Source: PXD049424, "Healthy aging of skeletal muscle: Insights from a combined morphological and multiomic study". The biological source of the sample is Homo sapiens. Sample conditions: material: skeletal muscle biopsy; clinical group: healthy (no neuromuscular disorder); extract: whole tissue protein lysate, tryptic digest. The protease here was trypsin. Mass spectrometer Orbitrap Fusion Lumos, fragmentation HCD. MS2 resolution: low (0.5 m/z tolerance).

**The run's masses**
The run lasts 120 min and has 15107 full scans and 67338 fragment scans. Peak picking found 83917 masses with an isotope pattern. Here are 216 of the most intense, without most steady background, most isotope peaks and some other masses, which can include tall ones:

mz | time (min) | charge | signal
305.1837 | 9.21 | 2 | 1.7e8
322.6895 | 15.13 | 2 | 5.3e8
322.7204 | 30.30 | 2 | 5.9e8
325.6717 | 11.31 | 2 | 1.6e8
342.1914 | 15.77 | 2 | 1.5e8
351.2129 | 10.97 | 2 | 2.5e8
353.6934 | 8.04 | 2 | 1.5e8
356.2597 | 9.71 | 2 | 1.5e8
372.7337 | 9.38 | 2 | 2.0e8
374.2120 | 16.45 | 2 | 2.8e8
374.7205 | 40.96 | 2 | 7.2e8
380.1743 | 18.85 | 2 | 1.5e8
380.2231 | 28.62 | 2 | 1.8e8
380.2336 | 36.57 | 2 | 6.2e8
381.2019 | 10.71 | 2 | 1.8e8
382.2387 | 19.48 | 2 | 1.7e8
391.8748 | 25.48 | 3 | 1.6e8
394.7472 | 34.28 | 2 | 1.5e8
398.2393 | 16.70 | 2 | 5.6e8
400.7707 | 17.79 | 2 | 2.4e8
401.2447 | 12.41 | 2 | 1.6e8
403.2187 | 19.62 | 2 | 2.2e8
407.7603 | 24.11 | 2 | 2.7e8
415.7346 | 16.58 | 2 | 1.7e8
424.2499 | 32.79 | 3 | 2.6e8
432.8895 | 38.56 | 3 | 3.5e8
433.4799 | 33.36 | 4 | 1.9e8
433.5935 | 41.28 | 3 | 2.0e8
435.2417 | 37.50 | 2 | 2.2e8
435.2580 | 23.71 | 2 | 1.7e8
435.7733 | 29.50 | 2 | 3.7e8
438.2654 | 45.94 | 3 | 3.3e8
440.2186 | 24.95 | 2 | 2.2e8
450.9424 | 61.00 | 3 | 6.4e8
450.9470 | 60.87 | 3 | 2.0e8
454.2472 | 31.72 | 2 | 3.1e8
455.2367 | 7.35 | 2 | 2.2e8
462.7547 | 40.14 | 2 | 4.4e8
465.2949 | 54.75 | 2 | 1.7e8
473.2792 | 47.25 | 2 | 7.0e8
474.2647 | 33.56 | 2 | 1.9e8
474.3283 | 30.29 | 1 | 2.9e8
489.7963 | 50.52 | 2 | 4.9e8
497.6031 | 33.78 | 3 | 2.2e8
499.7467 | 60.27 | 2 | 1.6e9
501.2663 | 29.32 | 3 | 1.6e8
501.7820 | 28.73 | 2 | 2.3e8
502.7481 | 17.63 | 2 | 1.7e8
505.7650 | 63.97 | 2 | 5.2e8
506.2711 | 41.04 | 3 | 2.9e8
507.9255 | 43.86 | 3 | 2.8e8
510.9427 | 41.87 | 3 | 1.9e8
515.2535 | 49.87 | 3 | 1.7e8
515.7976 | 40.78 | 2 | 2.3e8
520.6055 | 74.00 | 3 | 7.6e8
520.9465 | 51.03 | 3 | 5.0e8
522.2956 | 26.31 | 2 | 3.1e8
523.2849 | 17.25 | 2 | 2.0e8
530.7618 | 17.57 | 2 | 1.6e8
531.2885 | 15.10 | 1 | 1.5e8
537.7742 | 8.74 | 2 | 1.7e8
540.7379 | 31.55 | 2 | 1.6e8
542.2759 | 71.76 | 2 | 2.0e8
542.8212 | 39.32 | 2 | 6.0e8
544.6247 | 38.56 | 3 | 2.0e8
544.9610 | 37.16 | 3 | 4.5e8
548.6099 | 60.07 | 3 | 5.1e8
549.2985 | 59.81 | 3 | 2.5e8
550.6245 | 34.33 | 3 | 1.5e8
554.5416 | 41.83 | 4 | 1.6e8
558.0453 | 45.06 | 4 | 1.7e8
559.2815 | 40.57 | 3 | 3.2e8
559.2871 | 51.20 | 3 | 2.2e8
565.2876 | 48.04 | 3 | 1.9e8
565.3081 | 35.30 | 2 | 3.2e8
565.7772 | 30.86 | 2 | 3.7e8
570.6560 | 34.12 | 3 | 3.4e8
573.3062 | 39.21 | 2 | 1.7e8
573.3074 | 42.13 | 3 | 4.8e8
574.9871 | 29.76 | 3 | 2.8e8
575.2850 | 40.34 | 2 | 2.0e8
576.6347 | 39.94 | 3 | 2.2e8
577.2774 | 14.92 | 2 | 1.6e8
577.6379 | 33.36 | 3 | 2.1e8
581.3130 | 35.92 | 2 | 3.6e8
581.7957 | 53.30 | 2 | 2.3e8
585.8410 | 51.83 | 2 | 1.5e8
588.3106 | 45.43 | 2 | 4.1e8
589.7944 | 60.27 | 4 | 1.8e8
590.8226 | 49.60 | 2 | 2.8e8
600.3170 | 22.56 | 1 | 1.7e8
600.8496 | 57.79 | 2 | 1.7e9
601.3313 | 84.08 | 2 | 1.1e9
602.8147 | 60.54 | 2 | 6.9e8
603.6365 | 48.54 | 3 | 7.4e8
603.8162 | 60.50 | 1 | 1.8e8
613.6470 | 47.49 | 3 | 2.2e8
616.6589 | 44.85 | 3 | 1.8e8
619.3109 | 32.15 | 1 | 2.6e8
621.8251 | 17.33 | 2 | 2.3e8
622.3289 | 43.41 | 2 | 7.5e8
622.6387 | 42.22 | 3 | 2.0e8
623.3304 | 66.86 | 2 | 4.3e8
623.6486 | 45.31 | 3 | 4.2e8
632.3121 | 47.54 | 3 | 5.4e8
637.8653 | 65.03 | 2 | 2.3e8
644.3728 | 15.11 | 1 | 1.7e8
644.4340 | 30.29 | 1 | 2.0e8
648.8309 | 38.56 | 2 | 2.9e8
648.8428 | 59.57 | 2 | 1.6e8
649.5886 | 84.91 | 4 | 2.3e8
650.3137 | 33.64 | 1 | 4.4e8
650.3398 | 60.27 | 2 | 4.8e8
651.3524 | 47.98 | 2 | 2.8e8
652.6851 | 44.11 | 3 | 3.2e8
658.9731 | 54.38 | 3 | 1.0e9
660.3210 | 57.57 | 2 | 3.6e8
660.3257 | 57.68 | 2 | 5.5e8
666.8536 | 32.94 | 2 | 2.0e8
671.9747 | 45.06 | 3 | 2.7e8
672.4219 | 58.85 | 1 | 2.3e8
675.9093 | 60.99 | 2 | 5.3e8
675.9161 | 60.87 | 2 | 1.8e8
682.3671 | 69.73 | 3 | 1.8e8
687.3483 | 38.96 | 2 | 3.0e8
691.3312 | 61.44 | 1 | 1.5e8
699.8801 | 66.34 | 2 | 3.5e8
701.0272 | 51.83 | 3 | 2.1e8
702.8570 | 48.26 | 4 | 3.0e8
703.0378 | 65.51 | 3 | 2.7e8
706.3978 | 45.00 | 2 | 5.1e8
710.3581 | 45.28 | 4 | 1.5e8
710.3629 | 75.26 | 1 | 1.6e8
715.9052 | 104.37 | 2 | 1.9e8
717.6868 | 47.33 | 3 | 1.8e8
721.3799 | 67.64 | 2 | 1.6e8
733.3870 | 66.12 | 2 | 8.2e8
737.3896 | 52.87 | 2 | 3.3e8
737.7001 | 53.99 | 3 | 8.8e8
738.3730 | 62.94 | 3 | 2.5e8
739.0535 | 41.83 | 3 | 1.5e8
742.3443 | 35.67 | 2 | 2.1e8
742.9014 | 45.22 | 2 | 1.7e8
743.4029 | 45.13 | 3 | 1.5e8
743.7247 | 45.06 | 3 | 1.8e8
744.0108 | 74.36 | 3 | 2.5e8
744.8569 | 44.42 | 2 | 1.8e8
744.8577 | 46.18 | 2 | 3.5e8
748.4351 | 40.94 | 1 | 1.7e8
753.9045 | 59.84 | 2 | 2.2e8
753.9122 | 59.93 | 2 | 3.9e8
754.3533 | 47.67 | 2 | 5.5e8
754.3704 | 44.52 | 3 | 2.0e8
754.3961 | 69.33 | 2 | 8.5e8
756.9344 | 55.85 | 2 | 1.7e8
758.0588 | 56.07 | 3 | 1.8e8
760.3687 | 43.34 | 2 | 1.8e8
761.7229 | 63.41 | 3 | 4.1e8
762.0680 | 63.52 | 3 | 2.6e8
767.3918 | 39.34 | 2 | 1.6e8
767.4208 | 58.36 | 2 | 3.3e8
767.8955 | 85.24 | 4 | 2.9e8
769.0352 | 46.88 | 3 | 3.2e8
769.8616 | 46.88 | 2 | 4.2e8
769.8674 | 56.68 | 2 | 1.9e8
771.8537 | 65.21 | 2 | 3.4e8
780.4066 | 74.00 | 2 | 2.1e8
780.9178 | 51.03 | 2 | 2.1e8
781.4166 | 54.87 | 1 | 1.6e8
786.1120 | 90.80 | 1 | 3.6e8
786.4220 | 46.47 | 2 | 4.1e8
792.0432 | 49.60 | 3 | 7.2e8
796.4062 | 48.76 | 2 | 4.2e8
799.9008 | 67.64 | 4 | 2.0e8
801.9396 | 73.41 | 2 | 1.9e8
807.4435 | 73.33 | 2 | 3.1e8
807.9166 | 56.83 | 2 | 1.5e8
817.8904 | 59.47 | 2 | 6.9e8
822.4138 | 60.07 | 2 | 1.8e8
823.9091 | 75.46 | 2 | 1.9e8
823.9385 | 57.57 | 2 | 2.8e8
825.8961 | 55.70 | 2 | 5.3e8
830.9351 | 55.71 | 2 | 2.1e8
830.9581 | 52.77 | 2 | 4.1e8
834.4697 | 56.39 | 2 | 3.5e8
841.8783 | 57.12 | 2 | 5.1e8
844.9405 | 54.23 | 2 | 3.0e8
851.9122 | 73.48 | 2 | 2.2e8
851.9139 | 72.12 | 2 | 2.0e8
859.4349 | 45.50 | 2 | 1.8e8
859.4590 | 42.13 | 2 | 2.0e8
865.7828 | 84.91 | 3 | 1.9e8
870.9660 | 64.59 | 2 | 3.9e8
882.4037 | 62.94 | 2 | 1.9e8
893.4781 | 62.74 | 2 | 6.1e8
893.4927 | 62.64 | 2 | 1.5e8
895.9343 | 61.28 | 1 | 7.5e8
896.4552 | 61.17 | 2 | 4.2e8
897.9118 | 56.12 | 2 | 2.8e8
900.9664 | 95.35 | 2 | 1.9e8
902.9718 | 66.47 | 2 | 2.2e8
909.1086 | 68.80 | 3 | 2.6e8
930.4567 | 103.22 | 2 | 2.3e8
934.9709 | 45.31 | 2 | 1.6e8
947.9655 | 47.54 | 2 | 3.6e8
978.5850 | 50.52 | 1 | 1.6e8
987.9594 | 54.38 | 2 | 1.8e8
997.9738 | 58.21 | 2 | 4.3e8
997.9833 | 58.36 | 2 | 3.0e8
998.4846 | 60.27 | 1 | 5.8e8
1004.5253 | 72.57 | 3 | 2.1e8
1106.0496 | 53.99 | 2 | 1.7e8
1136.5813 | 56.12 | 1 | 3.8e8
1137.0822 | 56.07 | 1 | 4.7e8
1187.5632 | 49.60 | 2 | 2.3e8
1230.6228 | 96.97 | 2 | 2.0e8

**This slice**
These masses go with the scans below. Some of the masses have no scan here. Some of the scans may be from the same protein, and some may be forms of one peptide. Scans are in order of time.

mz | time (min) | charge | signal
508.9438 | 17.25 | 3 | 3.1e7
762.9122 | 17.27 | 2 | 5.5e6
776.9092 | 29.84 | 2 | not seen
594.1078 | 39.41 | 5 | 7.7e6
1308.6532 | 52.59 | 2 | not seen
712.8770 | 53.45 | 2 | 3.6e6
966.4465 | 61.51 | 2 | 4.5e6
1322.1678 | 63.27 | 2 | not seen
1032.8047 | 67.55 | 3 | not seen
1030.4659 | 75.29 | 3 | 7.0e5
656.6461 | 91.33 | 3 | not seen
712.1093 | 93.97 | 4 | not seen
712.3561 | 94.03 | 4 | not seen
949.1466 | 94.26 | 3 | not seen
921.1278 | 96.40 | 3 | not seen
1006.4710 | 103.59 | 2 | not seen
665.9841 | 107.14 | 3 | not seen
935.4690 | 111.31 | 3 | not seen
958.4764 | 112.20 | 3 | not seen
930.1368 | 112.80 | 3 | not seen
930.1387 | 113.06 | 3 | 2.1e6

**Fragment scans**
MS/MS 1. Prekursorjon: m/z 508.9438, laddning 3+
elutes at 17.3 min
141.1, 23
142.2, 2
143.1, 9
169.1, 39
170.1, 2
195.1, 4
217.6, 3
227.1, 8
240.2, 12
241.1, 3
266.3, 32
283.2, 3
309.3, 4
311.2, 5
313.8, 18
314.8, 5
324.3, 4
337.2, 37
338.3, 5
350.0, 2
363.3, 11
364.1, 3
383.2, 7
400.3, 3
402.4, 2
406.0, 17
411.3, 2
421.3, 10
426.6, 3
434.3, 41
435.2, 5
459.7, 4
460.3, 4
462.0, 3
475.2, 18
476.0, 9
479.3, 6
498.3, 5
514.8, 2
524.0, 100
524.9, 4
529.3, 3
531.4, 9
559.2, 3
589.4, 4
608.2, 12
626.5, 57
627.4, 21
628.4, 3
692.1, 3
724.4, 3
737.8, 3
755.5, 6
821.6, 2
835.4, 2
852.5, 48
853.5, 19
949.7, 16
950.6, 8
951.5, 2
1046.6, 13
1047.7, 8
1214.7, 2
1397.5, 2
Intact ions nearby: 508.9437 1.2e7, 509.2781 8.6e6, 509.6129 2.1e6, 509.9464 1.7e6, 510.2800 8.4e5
Match: AAPAPAPPPEPERPK
Conf.: 0.99
Lower-ranked matches: none found
Marked peaks:
- y3, 400.3
- y4, 529.3
- y5, 626.5
- y5++, 313.8
- y6, 755.5
- y7, 852.5
- y8, 949.7
- y8++, 475.2
- y9, 1046.6
- y9++, 524.0
- y10++, 559.2
- y11, 1214.7
- y11++, 608.2
- y11+++, 406.0
- y13++, 692.1
- b2, 143.1
- b3, 240.2
- b4, 311.2
- b6, 479.3
- b8++, 337.2
- y2-NH3, 227.1
- y3-NH3, 383.2
- y9-H2O++, 514.8
- a4, 283.2
- y5 isotope, 627.4
- y7 isotope, 853.5
- y8 isotope, 950.6
- y9 isotope, 1047.7

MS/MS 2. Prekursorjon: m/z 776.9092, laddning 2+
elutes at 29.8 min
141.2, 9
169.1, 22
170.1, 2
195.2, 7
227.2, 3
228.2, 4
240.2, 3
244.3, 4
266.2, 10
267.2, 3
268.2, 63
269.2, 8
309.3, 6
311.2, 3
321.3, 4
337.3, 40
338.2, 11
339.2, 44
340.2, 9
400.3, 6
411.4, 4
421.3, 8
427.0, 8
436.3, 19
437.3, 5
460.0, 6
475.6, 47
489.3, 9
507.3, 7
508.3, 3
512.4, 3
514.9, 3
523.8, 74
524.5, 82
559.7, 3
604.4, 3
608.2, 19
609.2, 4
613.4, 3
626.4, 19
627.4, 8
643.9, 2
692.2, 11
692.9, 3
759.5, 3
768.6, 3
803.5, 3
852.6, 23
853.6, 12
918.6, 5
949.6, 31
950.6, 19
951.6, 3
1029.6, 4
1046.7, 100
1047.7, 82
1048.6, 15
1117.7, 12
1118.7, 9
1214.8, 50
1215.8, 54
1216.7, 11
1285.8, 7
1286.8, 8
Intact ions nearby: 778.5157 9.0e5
Relative to scan 1, this peptide measures about 27.99 Da heavier. Shared peaks include scan 1's y7, y8, y8++, y9, y9++, y11, y11++ and y13++. Shifted by that mass: that scan's b3 to 268.2, b4 to 339.2, b6 to 507.3.
Match: [+27.9949]-AAPAPAPPPEPERPK
Conf.: 0.80
Lower-ranked matches: none of these [0.20]
Marked peaks:
- y2, 244.3
- y3, 400.3
- y5, 626.4
- y7, 852.6
- y7++, 427.0
- y8, 949.6
- y8++, 475.6
- y9, 1046.7
- y9++, 523.8
- y10, 1117.7
- y11, 1214.8
- y11++, 608.2
- y12, 1285.8
- y13++, 692.2
- b3, 268.2
- b4, 339.2
- b5, 436.3
- b6, 507.3
- b7, 604.4
- y2-NH3, 227.2
- y4-NH3, 512.4
- y9-NH3, 1029.6
- y9-H2O++, 514.9
- b4-H2O, 321.3
- b6-H2O, 489.3
- a3, 240.2
- a4, 311.2
- b5 isotope, 437.3
- b6 isotope, 508.3
- y5 isotope, 627.4
- y7 isotope, 853.6
- y8 isotope, 950.6
- y9 isotope, 1047.7
- y10 isotope, 1118.7

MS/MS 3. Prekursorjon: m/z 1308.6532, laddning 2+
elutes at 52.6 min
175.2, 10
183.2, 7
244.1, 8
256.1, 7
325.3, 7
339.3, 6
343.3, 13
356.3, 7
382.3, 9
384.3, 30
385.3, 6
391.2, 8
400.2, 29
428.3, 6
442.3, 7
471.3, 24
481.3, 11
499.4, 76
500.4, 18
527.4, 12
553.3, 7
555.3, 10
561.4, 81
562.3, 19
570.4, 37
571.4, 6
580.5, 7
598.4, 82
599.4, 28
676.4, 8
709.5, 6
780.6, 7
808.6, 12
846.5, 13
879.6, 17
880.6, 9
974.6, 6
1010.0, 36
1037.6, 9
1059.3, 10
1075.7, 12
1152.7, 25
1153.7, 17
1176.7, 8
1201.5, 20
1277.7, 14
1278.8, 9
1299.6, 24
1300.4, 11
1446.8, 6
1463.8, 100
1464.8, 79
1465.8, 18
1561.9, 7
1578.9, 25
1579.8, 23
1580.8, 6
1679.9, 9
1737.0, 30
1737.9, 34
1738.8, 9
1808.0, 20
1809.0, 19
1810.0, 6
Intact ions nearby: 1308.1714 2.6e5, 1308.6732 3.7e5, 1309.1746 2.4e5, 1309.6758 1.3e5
Match: VDKGVVPLAGTDGETTTQGLDGLSER at M+1
Conf.: 0.40
Lower-ranked matches: none of these [0.60]
Marked peaks:
- y1, 175.2
- y3, 391.2
- y5, 561.4
- y6, 676.4
- y8, 846.5
- y9, 974.6
- y10, 1075.7
- y11, 1176.7
- y12, 1277.7
- y14, 1463.8
- y15, 1578.9
- y16, 1679.9
- y17, 1737.0
- y18, 1808.0
- y21++, 1059.3
- y24++, 1201.5
- b3, 343.3
- b4, 400.2
- b5, 499.4
- b6, 598.4
- b8, 808.6
- b9, 879.6
- b11, 1037.6
- b12, 1152.7
- y14-NH3, 1446.8
- y15-NH3, 1561.9
- b3-H2O, 325.3
- b4-H2O, 382.3
- b5-H2O, 481.3
- b6-H2O, 580.5
- a5, 471.3
- a6, 570.4
- a8, 780.6
- precursor-H2O++, 1299.6
- b5 isotope, 500.4
- y5 isotope, 562.3
- b6 isotope, 599.4
- b9 isotope, 880.6
- b12 isotope, 1153.7
- y12 isotope, 1278.8
- y14 isotope, 1464.8
- y15 isotope, 1579.8
- y17 isotope, 1737.9

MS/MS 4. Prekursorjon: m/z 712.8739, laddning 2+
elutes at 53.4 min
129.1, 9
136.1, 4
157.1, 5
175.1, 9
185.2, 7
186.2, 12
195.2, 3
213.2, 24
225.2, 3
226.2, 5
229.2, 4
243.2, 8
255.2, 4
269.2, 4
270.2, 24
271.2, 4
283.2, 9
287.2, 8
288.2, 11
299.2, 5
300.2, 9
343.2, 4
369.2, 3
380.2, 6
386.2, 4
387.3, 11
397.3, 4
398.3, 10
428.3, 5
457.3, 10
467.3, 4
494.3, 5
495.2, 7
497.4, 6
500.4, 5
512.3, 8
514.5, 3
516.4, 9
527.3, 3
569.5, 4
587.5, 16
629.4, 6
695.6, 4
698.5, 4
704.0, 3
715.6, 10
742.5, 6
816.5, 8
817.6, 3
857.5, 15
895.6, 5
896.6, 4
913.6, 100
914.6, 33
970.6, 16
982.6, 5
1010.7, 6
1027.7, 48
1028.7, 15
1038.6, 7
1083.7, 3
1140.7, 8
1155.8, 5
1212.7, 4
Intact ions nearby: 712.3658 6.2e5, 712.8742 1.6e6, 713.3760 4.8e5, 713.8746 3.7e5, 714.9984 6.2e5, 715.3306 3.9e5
Match: [+27.9949]-ALGQNPTQAEVLR
Conf.: 0.75
Lower-ranked matches: none of these [0.25]
Marked peaks:
- y1, 175.1
- y2, 288.2
- y3, 387.3
- y4, 516.4
- y5, 587.5
- y6, 715.6
- y7, 816.5
- y8, 913.6
- y8++, 457.3
- y9, 1027.7
- y9++, 514.5
- y10, 1155.8
- y11, 1212.7
- b2, 213.2
- b3, 270.2
- b4, 398.3
- b5, 512.3
- b10, 1038.6
- y1-H2O, 157.1
- y6-NH3, 698.5
- y8-H2O, 895.6
- b2-H2O, 195.2
- b4-H2O, 380.2
- b5-H2O, 494.3
- b5-NH3, 495.2
- a2, 185.2
- precursor-H2O++, 704.0
- y7 isotope, 817.6
- y8 isotope, 914.6
- y9 isotope, 1028.7

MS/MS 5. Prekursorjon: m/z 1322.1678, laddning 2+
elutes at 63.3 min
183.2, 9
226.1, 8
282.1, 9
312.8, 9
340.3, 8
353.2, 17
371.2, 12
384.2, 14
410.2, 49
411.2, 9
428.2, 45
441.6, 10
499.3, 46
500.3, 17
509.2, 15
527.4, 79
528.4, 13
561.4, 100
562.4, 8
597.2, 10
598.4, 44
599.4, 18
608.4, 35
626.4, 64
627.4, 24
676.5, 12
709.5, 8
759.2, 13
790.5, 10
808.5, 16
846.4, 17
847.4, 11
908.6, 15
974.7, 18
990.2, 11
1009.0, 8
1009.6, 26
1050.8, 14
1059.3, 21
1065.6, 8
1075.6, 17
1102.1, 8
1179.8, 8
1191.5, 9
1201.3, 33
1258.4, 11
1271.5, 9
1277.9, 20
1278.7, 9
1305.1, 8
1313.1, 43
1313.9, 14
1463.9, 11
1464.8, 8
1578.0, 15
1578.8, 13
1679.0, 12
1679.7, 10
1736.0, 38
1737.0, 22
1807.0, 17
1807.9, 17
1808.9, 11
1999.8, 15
Match: [+27.9949]-VDKGVVPLAGTDGETTTQGLDGLSER
Conf.: 0.85
Lower-ranked matches: none of these [0.15]
Marked peaks:
- y5, 561.4
- y6, 676.5
- y8, 846.4
- y9, 974.7
- y10, 1075.6
- y12, 1277.9
- y14, 1463.9
- y16, 1679.7
- y18, 1807.9
- y20++, 1009.6
- y21++, 1059.3
- y24++, 1201.3
- b3, 371.2
- b4, 428.2
- b5, 527.4
- b6, 626.4
- b11, 1065.6
- b2-NH3, 226.1
- b3-H2O, 353.2
- b4-H2O, 410.2
- b5-H2O, 509.2
- b6-H2O, 608.4
- a5, 499.3
- a6, 598.4
- a8, 808.5
- precursor-H2O++, 1313.1
- b5 isotope, 528.4
- y5 isotope, 562.4
- b6 isotope, 627.4
- y8 isotope, 847.4
- y12 isotope, 1278.7
- y14 isotope, 1464.8
- y18 isotope, 1808.9

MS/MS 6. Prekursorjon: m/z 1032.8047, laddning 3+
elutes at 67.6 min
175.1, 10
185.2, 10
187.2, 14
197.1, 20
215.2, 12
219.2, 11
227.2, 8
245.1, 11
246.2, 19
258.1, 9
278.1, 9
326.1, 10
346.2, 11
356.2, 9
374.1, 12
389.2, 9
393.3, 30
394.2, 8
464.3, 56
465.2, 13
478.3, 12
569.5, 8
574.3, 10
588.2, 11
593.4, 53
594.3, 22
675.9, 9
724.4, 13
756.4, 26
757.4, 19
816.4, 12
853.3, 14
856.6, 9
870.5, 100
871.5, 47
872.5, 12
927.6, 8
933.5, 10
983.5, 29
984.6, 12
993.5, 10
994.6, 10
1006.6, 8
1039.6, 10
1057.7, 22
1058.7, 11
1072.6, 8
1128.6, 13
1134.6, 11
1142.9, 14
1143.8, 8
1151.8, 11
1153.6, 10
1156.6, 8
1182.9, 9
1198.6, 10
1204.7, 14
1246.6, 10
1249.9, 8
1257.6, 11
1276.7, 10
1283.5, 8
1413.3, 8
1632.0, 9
Match: LTEDEVEKLM[+15.9949]AGQEDSNGC[+47.9847]INYEAFVK
Conf.: 0.55
Lower-ranked matches: none of these [0.45]
Marked peaks:
- y2, 246.2
- y3, 393.3
- y4, 464.3
- y5, 593.4
- y6, 756.4
- y7, 870.5
- y8, 983.5
- y9, 1134.6
- b2, 215.2
- b5, 588.2
- b7, 816.4
- b10, 1204.7
- b3-H2O, 326.1
- b9-H2O, 1039.6
- b11-H2O, 1257.6
- a2, 187.2
- b2-H2O or y3++, 197.1
- b19++ or b9, 1057.7
- y3 isotope, 394.2
- y4 isotope, 465.2
- y5 isotope, 594.3
- y7 isotope, 871.5
- y8 isotope, 984.6

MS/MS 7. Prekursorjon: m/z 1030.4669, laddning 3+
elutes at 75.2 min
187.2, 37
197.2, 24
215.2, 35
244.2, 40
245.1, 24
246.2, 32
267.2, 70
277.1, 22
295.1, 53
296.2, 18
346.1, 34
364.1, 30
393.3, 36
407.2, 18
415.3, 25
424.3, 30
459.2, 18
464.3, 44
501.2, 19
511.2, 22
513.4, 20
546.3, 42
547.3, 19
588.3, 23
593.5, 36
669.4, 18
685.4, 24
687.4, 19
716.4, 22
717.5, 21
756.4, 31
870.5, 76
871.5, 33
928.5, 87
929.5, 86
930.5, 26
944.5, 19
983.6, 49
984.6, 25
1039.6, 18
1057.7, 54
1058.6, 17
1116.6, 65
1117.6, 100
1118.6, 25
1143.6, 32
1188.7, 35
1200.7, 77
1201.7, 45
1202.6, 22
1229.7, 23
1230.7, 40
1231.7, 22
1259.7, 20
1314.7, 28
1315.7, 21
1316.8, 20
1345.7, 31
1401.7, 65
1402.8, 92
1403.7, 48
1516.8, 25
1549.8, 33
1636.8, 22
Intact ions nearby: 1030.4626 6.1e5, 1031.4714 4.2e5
Match: LTEDEVEKLMAGQEDSNGC[+57.0215]INYEAFVK
Conf.: 0.90
Lower-ranked matches: none found
Marked peaks:
- y2, 246.2
- y3, 393.3
- y4, 464.3
- y5, 593.5
- y6, 756.4
- y7, 870.5
- y8, 983.6
- y9, 1143.6
- y10, 1200.7
- y11, 1314.7
- y12, 1401.7
- y13, 1516.8
- b2, 215.2
- b4, 459.2
- b5, 588.3
- b6, 687.4
- b8, 944.5
- b9, 1057.7
- b10, 1188.7
- b11, 1259.7
- b6-H2O, 669.4
- b9-H2O, 1039.6
- a2, 187.2
- b2-H2O or y3++, 197.2
- y7 isotope, 871.5
- y8 isotope, 984.6
- b9 isotope, 1058.6
- y10 isotope, 1201.7
- y11 isotope, 1315.7

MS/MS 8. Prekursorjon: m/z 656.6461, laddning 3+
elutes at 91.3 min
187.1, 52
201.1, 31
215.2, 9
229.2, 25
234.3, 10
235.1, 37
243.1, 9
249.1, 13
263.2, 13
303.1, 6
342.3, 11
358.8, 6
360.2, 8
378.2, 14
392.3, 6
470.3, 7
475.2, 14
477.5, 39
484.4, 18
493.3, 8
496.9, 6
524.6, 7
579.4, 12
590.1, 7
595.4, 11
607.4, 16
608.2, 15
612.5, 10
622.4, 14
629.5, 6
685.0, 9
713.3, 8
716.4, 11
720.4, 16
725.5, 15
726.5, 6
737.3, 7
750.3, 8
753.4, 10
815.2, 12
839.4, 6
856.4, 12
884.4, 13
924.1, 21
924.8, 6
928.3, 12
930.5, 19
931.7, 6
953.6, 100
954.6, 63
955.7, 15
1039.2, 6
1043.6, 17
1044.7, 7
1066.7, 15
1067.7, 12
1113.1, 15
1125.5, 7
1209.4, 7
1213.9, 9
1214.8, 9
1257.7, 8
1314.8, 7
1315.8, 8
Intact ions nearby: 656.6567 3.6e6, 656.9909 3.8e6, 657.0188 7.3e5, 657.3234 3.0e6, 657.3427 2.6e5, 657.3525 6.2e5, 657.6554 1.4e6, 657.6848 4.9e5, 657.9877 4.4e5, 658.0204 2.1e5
Match: MMDFETFLPMLQHISK
Conf.: 0.90
Lower-ranked matches: none found
Marked peaks:
- y2, 234.3
- y4, 484.4
- y5, 612.5
- y6, 725.5
- y7, 856.4
- y8, 953.6
- y8++, 477.5
- y9, 1066.7
- y10, 1213.9
- y11, 1314.8
- b2, 263.2
- b3, 378.2
- b10++, 622.4
- y5-NH3, 595.4
- b3-H2O, 360.2
- b6-H2O, 737.3
- b7-H2O, 884.4
- a2, 235.1
- y10++ or y15-H2O+++, 607.4
- y6 isotope, 726.5
- y8 isotope, 954.6
- y9 isotope, 1067.7

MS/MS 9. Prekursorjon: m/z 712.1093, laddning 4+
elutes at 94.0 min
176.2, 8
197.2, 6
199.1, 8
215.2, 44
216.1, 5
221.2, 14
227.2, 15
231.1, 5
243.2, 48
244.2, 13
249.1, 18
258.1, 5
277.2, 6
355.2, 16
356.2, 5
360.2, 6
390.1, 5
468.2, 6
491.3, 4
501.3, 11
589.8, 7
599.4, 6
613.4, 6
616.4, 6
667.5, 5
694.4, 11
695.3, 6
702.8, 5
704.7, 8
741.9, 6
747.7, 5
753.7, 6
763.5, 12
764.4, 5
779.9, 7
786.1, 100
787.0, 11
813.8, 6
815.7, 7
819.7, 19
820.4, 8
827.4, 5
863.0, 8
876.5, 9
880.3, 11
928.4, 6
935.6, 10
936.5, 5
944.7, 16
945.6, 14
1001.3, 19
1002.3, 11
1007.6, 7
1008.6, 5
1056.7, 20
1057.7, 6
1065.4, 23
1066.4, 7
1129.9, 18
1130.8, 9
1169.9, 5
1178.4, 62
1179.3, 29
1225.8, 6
Match: IEFTPEQIEEFKEAFMLFDRTPK
Conf.: 0.99
Lower-ranked matches: none found
Marked peaks:
- y2, 244.2
- y4, 501.3
- y5, 616.4
- y6, 763.5
- y7, 876.5
- y8, 1007.6
- y10, 1225.8
- y10++, 613.4
- y12++, 741.9
- y13++, 815.7
- y14++, 880.3
- y15++, 944.7
- y16++, 1001.3
- y17++, 1065.4
- y18++, 1129.9
- y19++, 1178.4
- y19+++, 786.1
- y20+++, 819.7
- b2, 243.2
- b3, 390.1
- b4, 491.3
- y2-NH3, 227.2
- y5-NH3, 599.4
- y15-H2O++, 935.6
- b7-H2O, 827.4
- a2, 215.2
- y6 isotope, 764.4
- y8 isotope, 1008.6

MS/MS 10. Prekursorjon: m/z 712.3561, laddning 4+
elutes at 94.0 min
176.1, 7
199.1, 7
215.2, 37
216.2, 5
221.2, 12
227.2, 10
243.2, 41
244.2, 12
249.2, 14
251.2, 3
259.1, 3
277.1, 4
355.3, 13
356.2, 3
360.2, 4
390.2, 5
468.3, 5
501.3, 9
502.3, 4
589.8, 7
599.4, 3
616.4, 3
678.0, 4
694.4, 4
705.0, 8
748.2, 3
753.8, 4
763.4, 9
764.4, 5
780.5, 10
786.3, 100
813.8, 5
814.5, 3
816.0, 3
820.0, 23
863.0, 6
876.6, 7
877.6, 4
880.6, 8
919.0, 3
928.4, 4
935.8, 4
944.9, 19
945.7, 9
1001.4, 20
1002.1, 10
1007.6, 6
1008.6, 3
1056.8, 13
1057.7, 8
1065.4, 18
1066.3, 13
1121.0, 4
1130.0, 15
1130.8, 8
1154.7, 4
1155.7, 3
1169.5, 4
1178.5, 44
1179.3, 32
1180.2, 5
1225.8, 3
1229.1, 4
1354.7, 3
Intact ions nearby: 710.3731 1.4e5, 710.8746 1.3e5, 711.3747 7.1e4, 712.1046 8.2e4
Match: unknown

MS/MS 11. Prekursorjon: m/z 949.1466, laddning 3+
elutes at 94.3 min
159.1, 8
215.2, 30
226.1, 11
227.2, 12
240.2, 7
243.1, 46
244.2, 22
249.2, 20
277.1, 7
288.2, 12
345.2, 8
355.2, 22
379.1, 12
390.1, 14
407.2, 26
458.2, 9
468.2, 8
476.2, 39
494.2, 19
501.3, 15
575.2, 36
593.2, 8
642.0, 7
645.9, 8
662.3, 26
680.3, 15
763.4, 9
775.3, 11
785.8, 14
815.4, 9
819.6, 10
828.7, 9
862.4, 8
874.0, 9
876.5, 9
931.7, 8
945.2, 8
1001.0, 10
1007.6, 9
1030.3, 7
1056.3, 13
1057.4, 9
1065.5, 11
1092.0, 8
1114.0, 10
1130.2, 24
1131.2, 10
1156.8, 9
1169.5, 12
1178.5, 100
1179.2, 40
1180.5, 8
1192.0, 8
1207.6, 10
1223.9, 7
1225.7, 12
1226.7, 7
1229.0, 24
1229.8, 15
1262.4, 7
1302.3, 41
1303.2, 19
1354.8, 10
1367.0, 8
Same neutral mass as scan 9, in a different charge state and at about the same time. Shared peaks include that scan's y8, y10, y13++, y16++, y17++, y19++, y19+++ and y20+++.
Match: IEFTPEQIEEFKEAFMLFDRTPK
Conf.: 0.99
Lower-ranked matches: none found
Marked peaks:
- y2, 244.2
- y3, 345.2
- y4, 501.3
- y6, 763.4
- y7, 876.5
- y8, 1007.6
- y10, 1225.7
- y11, 1354.8
- y13++, 815.4
- y16++, 1001.0
- y17++, 1065.5
- y19++, 1178.5
- y19+++, 785.8
- y20++, 1229.0
- y20+++, 819.6
- y21++, 1302.3
- y22++, 1367.0
- b2, 243.1
- b3, 390.1
- y10-H2O, 1207.6
- a2, 215.2
- y10 isotope, 1226.7

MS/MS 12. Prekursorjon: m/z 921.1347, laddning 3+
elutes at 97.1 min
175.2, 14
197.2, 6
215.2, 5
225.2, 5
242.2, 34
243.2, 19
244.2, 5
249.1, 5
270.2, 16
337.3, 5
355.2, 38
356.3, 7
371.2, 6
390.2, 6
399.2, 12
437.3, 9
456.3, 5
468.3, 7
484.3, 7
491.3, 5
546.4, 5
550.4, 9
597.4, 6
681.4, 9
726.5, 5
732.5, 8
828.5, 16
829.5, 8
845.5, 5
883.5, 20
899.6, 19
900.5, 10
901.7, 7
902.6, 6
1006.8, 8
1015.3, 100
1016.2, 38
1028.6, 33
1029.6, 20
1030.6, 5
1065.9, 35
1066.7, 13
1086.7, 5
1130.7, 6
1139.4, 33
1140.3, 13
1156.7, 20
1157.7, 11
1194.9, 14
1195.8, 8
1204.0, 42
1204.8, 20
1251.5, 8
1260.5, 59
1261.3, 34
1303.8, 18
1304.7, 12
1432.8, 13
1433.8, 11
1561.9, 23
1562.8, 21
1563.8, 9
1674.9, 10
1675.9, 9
Match: IKIEFTPEQ[+0.9840]IEEFKEAFMLFDR
Conf.: 0.85
Lower-ranked matches: none of these [0.15]
Marked peaks:
- y1, 175.2
- y3, 437.3
- y4, 550.4
- y5, 681.4
- y6, 828.5
- y7, 899.6
- y8, 1028.6
- y9, 1156.7
- y10, 1303.8
- y11, 1432.8
- y12, 1561.9
- y13, 1674.9
- y16++, 1015.3
- y17++, 1065.9
- y18++, 1139.4
- y19++, 1204.0
- y20++, 1260.5
- y21+++, 883.5
- b2, 242.2
- b3, 355.2
- b4, 484.3
- b6, 732.5
- y16-H2O++, 1006.8
- y18-H2O++, 1130.7
- b2-NH3, 225.2
- b3-H2O, 337.3
- b3 isotope, 356.3
- y6 isotope, 829.5
- y7 isotope, 900.5
- y8 isotope, 1029.6
- y9 isotope, 1157.7
- y10 isotope, 1304.7
- y11 isotope, 1433.8
- y12 isotope, 1562.8
- y13 isotope, 1675.9

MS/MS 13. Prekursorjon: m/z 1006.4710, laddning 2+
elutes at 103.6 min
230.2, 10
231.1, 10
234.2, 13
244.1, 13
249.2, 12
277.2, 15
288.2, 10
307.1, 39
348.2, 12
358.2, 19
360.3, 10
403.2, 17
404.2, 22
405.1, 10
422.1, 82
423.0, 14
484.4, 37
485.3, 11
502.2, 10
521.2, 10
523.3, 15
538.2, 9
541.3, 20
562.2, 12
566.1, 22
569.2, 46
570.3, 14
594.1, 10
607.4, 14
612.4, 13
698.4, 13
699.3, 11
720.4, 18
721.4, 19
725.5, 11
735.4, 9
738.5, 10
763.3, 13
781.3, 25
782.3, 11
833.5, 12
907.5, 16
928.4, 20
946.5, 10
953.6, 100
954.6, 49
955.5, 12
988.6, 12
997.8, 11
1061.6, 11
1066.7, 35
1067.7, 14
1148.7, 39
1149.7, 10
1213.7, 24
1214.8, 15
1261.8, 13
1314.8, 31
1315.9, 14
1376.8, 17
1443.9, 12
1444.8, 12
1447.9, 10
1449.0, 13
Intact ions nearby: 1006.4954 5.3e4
Against scan 8, the neutral mass is about 44.01 Da heavier. The peaks in common include that scan's y2, y4, y5, y6, y8, y9, y10 and y11. Shifted by that mass: that scan's b2 to 307.1, b3 to 422.1.
Match: [+27.9949]-MM[+15.9949]DFETFLPMLQHISK
Conf.: 0.75
Lower-ranked matches: [+27.9949]-M[+15.9949]MDFETFLPMLQHISK [0.15]
Marked peaks (top candidate):
- y2, 234.2
- y4, 484.4
- y5, 612.4
- y6, 725.5
- y8, 953.6
- y9, 1066.7
- y10, 1213.7
- y10++, 607.4
- y11, 1314.8
- y12, 1443.9
- b2, 307.1
- b3, 422.1
- b4, 569.2
- b5, 698.4
- b7, 946.5
- b3-H2O, 404.2
- b6-H2O, 781.3
- b7-H2O, 928.4
- a4, 541.3
- b3 isotope, 423.0
- y4 isotope, 485.3
- b4 isotope, 570.3
- b6-H2O isotope, 782.3
- y8 isotope, 954.6
- y9 isotope, 1067.7
- y10 isotope, 1214.8
- y11 isotope, 1315.9
- y12 isotope, 1444.8

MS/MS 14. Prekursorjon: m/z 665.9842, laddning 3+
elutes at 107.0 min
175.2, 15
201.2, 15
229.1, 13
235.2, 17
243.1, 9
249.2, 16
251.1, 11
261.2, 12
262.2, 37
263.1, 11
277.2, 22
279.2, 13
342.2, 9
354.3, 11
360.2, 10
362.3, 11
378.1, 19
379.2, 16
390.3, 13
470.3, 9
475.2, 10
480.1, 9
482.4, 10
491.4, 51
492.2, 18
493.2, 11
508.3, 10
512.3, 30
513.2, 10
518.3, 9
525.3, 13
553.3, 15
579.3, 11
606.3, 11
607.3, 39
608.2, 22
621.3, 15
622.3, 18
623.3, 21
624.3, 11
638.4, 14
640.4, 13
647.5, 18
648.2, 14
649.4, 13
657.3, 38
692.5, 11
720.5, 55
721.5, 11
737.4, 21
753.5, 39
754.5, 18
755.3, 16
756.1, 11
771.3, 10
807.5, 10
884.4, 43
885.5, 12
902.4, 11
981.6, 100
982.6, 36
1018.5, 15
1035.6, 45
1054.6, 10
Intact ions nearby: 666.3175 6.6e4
Compared with scan 8, this peptide measures about 28.01 Da heavier. Shared peaks include scan 8's b3. Moved by the same mass: scan 8's y2 to 262.2, y4 to 512.3, y5 to 640.4, y6 to 753.5, y7 to 884.4.
Match: MMDFETFLPMLQHISK[+27.9949]
Conf.: 0.65
Lower-ranked matches: MMDFETFLPMLQHIS[+27.9949]K [0.25]
Marked peaks (top candidate):
- y1, 175.2
- y2, 262.2
- y4, 512.3
- y5, 640.4
- y6, 753.5
- y7, 884.4
- y8, 981.6
- y8++, 491.4
- y10++, 621.3
- b3, 378.1
- b4, 525.3
- b7, 902.4
- b8++, 508.3
- a2, 235.2
- y4 isotope, 513.2
- y6 isotope, 754.5
- y7 isotope, 885.5
- y8 isotope, 982.6

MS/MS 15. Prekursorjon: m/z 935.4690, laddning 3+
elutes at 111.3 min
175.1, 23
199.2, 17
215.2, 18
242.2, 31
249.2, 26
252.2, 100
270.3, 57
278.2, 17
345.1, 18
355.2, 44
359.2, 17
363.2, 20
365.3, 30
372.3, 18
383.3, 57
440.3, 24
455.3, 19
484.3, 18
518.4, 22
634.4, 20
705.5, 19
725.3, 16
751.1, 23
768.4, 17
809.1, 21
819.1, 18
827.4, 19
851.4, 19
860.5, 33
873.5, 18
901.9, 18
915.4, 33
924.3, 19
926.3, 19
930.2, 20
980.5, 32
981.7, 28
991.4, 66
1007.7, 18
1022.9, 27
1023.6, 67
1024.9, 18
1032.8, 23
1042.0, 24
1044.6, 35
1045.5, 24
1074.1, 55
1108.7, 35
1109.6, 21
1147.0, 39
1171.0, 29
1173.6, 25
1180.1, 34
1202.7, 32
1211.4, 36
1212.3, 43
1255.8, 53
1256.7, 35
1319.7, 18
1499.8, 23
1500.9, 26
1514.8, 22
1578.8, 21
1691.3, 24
Match: [+27.9949]-IKIEFTPEQIEEFKEAFM[+15.9949]LFDR
Conf.: 0.85
Lower-ranked matches: none of these [0.15]
Marked peaks:
- y1, 175.1
- y7, 915.4
- y8, 1044.6
- y10, 1319.7
- y11++, 725.3
- y16++, 1022.9
- y18++, 1147.0
- y19++, 1211.4
- b2, 270.3
- b3, 383.3
- y6-NH3, 827.4
- b2-H2O, 252.2
- b3-H2O, 365.3
- a2, 242.2
- a3, 355.2
- y8 isotope, 1045.5

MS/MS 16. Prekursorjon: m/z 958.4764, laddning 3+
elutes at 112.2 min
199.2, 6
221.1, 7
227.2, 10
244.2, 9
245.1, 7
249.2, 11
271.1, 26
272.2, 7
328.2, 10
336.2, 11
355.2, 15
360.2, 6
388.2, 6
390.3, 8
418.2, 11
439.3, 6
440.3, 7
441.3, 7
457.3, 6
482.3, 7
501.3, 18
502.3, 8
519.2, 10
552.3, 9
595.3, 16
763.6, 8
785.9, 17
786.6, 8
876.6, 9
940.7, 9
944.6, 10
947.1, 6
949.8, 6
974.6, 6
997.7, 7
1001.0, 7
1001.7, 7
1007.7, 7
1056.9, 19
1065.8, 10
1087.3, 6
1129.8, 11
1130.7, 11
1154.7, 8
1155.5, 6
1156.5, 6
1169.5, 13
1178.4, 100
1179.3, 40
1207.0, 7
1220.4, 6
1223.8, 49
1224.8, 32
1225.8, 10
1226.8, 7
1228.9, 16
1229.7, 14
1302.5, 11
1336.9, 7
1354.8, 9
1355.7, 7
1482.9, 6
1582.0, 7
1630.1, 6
Compared with scan 11, the neutral mass is about 27.99 Da heavier. The peaks in common include scan 11's y7, y8, y11, y16++, y19++, y19+++, y20++ and y21++. Shifted by that mass: scan 11's b2 to 271.1, b3 to 418.2.
Match: [+27.9949]-IEFTPEQIEEFKEAFMLFDRTPK
Conf.: 0.85
Lower-ranked matches: none of these [0.15]
Marked peaks:
- y2, 244.2
- y4, 501.3
- y6, 763.6
- y7, 876.6
- y8, 1007.7
- y9, 1154.7
- y11, 1354.8
- y12, 1482.9
- y15++, 944.6
- y16++, 1001.0
- y19++, 1178.4
- y19+++, 785.9
- y20++, 1228.9
- y21++, 1302.5
- b2, 271.1
- b3, 418.2
- b4, 519.2
- y2-NH3, 227.2
- y3-NH3, 328.2
- a3, 390.3
- y18++ or b18++, 1129.8
- y4 isotope, 502.3
- y9 isotope, 1155.5
- y11 isotope, 1355.7

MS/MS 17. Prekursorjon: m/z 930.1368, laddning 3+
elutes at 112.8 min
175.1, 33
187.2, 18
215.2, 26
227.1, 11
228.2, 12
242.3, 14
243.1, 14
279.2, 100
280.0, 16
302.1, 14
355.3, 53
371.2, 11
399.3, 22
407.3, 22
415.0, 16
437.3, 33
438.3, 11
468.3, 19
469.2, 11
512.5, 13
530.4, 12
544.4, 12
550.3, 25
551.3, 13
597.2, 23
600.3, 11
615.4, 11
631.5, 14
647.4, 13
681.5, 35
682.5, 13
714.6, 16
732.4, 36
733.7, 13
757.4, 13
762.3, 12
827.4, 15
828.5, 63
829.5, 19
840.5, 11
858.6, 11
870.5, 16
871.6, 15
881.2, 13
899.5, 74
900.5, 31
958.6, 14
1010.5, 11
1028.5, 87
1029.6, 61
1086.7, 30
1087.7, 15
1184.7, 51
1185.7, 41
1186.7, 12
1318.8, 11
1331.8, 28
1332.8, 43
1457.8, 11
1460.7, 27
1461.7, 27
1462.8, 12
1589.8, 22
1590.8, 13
Against scan 15, the neutral mass is about 16.00 Da lighter. The peaks in common include scan 15's y1. Moved by the same mass: that scan's y7 to 899.5, y8 to 1028.5.
Match: IKIEFTPEQIEEFK[+27.9949]EAFMLFDR
Conf.: 0.90
Lower-ranked matches: none found
Marked peaks:
- y1, 175.1
- y3, 437.3
- y4, 550.3
- y5, 681.5
- y6, 828.5
- y6++, 415.0
- y7, 899.5
- y8, 1028.5
- y9, 1184.7
- y10, 1331.8
- y11, 1460.7
- y12, 1589.8
- b2, 242.3
- b3, 355.3
- b5, 631.5
- b6, 732.4
- b8, 958.6
- b9, 1086.7
- b10++, 600.3
- b12, 1457.8
- b14++, 881.2
- y8-H2O, 1010.5
- y3 isotope, 438.3
- y5 isotope, 682.5
- y7 isotope, 900.5
- y8 isotope, 1029.6
- b9 isotope, 1087.7
- y9 isotope, 1185.7
- y11 isotope, 1461.7
- y12 isotope, 1590.8

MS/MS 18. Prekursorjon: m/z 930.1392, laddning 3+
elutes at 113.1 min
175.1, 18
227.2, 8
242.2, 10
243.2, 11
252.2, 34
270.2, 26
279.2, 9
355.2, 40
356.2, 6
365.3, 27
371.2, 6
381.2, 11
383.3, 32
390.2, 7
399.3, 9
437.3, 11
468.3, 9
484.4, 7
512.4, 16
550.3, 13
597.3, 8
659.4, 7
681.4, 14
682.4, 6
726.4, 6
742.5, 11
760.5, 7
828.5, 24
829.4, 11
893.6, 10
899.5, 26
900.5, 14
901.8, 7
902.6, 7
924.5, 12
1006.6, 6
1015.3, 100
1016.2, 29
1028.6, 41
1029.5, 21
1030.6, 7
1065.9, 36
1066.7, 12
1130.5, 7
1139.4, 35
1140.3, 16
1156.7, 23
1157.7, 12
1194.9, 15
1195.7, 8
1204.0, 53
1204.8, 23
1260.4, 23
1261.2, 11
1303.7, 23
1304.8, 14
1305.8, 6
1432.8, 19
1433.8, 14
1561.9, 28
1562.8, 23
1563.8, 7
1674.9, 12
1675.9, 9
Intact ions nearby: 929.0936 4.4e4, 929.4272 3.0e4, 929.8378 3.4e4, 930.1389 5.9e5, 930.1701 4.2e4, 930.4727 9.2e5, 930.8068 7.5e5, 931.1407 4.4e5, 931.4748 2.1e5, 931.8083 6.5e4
The same precursor as scan 17 and at about the same time. A modification may sit on another residue here, which would move the fragments between the two sites. Recurring here: that scan's y1, y3, y4, y5, y6, y7 and y8.
Match: [+27.9949]-IKIEFTPEQIEEFKEAFMLFDR
Conf.: 0.65
Lower-ranked matches: IK[+27.9949]IEFTPEQIEEFKEAFMLFDR [0.25]; none of these [0.10]
Marked peaks (top candidate):
- y1, 175.1
- y3, 437.3
- y4, 550.3
- y5, 681.4
- y6, 828.5
- y7, 899.5
- y8, 1028.6
- y9, 1156.7
- y10, 1303.7
- y11, 1432.8
- y12, 1561.9
- y13, 1674.9
- y16++, 1015.3
- y17++, 1065.9
- y18++, 1139.4
- y19++, 1204.0
- y20++, 1260.4
- b2, 270.2
- b3, 383.3
- b4, 512.4
- b5, 659.4
- b6, 760.5
- b2-H2O, 252.2
- b3-H2O, 365.3
- b6-H2O, 742.5
- a2, 242.2
- a3, 355.2
- a4, 484.4
- precursor-H2O+++, 924.5
- y5 isotope, 682.4
- y6 isotope, 829.4
- y7 isotope, 900.5
- y8 isotope, 1029.5
- y9 isotope, 1157.7
- y10 isotope, 1304.8
- y11 isotope, 1433.8
- y12 isotope, 1562.8
- y13 isotope, 1675.9

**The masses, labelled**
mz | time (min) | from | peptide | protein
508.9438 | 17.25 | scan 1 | AAPAPAPPPEPERPK | MYL3
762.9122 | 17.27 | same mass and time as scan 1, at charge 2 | AAPAPAPPPEPERPK | MYL3
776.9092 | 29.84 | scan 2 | [+27.9949]-AAPAPAPPPEPERPK (uncertain) | MYL3, if the peptide is right
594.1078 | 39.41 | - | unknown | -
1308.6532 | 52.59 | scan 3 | VDKGVVPLAGTDGETTTQGLDGLSER at M+1 (only a guess) | ALDOC, if the peptide is right
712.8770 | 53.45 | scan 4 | [+27.9949]-ALGQNPTQAEVLR (uncertain) | MYL3, if the peptide is right
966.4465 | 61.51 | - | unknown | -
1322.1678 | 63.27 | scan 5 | [+27.9949]-VDKGVVPLAGTDGETTTQGLDGLSER | ALDOC
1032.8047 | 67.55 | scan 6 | LTEDEVEKLM[+15.9949]AGQEDSNGC[+47.9847]INYEAFVK (uncertain) | MYL3, if the peptide is right
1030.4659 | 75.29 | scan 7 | LTEDEVEKLMAGQEDSNGC[+57.0215]INYEAFVK | MYL3
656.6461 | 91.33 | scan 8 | MMDFETFLPMLQHISK | MYL3
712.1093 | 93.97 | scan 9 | IEFTPEQIEEFKEAFMLFDRTPK | MYL3
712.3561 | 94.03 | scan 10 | unknown | -
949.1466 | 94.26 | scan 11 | IEFTPEQIEEFKEAFMLFDRTPK | MYL3
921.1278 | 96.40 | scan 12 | IKIEFTPEQ[+0.9840]IEEFKEAFMLFDR | MYL3
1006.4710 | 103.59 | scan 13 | [+27.9949]-MM[+15.9949]DFETFLPMLQHISK (site uncertain) | MYL3
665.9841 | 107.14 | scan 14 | MMDFETFLPMLQHISK[+27.9949] (site uncertain) | MYL3
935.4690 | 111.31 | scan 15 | [+27.9949]-IKIEFTPEQIEEFKEAFM[+15.9949]LFDR | MYL3
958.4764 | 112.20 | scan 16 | [+27.9949]-IEFTPEQIEEFKEAFMLFDRTPK | MYL3
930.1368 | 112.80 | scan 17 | IKIEFTPEQIEEFK[+27.9949]EAFMLFDR | MYL3
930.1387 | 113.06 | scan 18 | [+27.9949]-IKIEFTPEQIEEFKEAFMLFDR (site uncertain) | MYL3

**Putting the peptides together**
- Scans 1, 7, 8, 9, 11, 12, 13, 14, 15, 16, 17 and 18: 5 peptides of Myosin light chain 3 (MYL3, P08590). These scans cover residues 19-33, 42-66, 108-123 and 164-190 of its 195 residues. Scans 2, 4 and 6 may belong here too.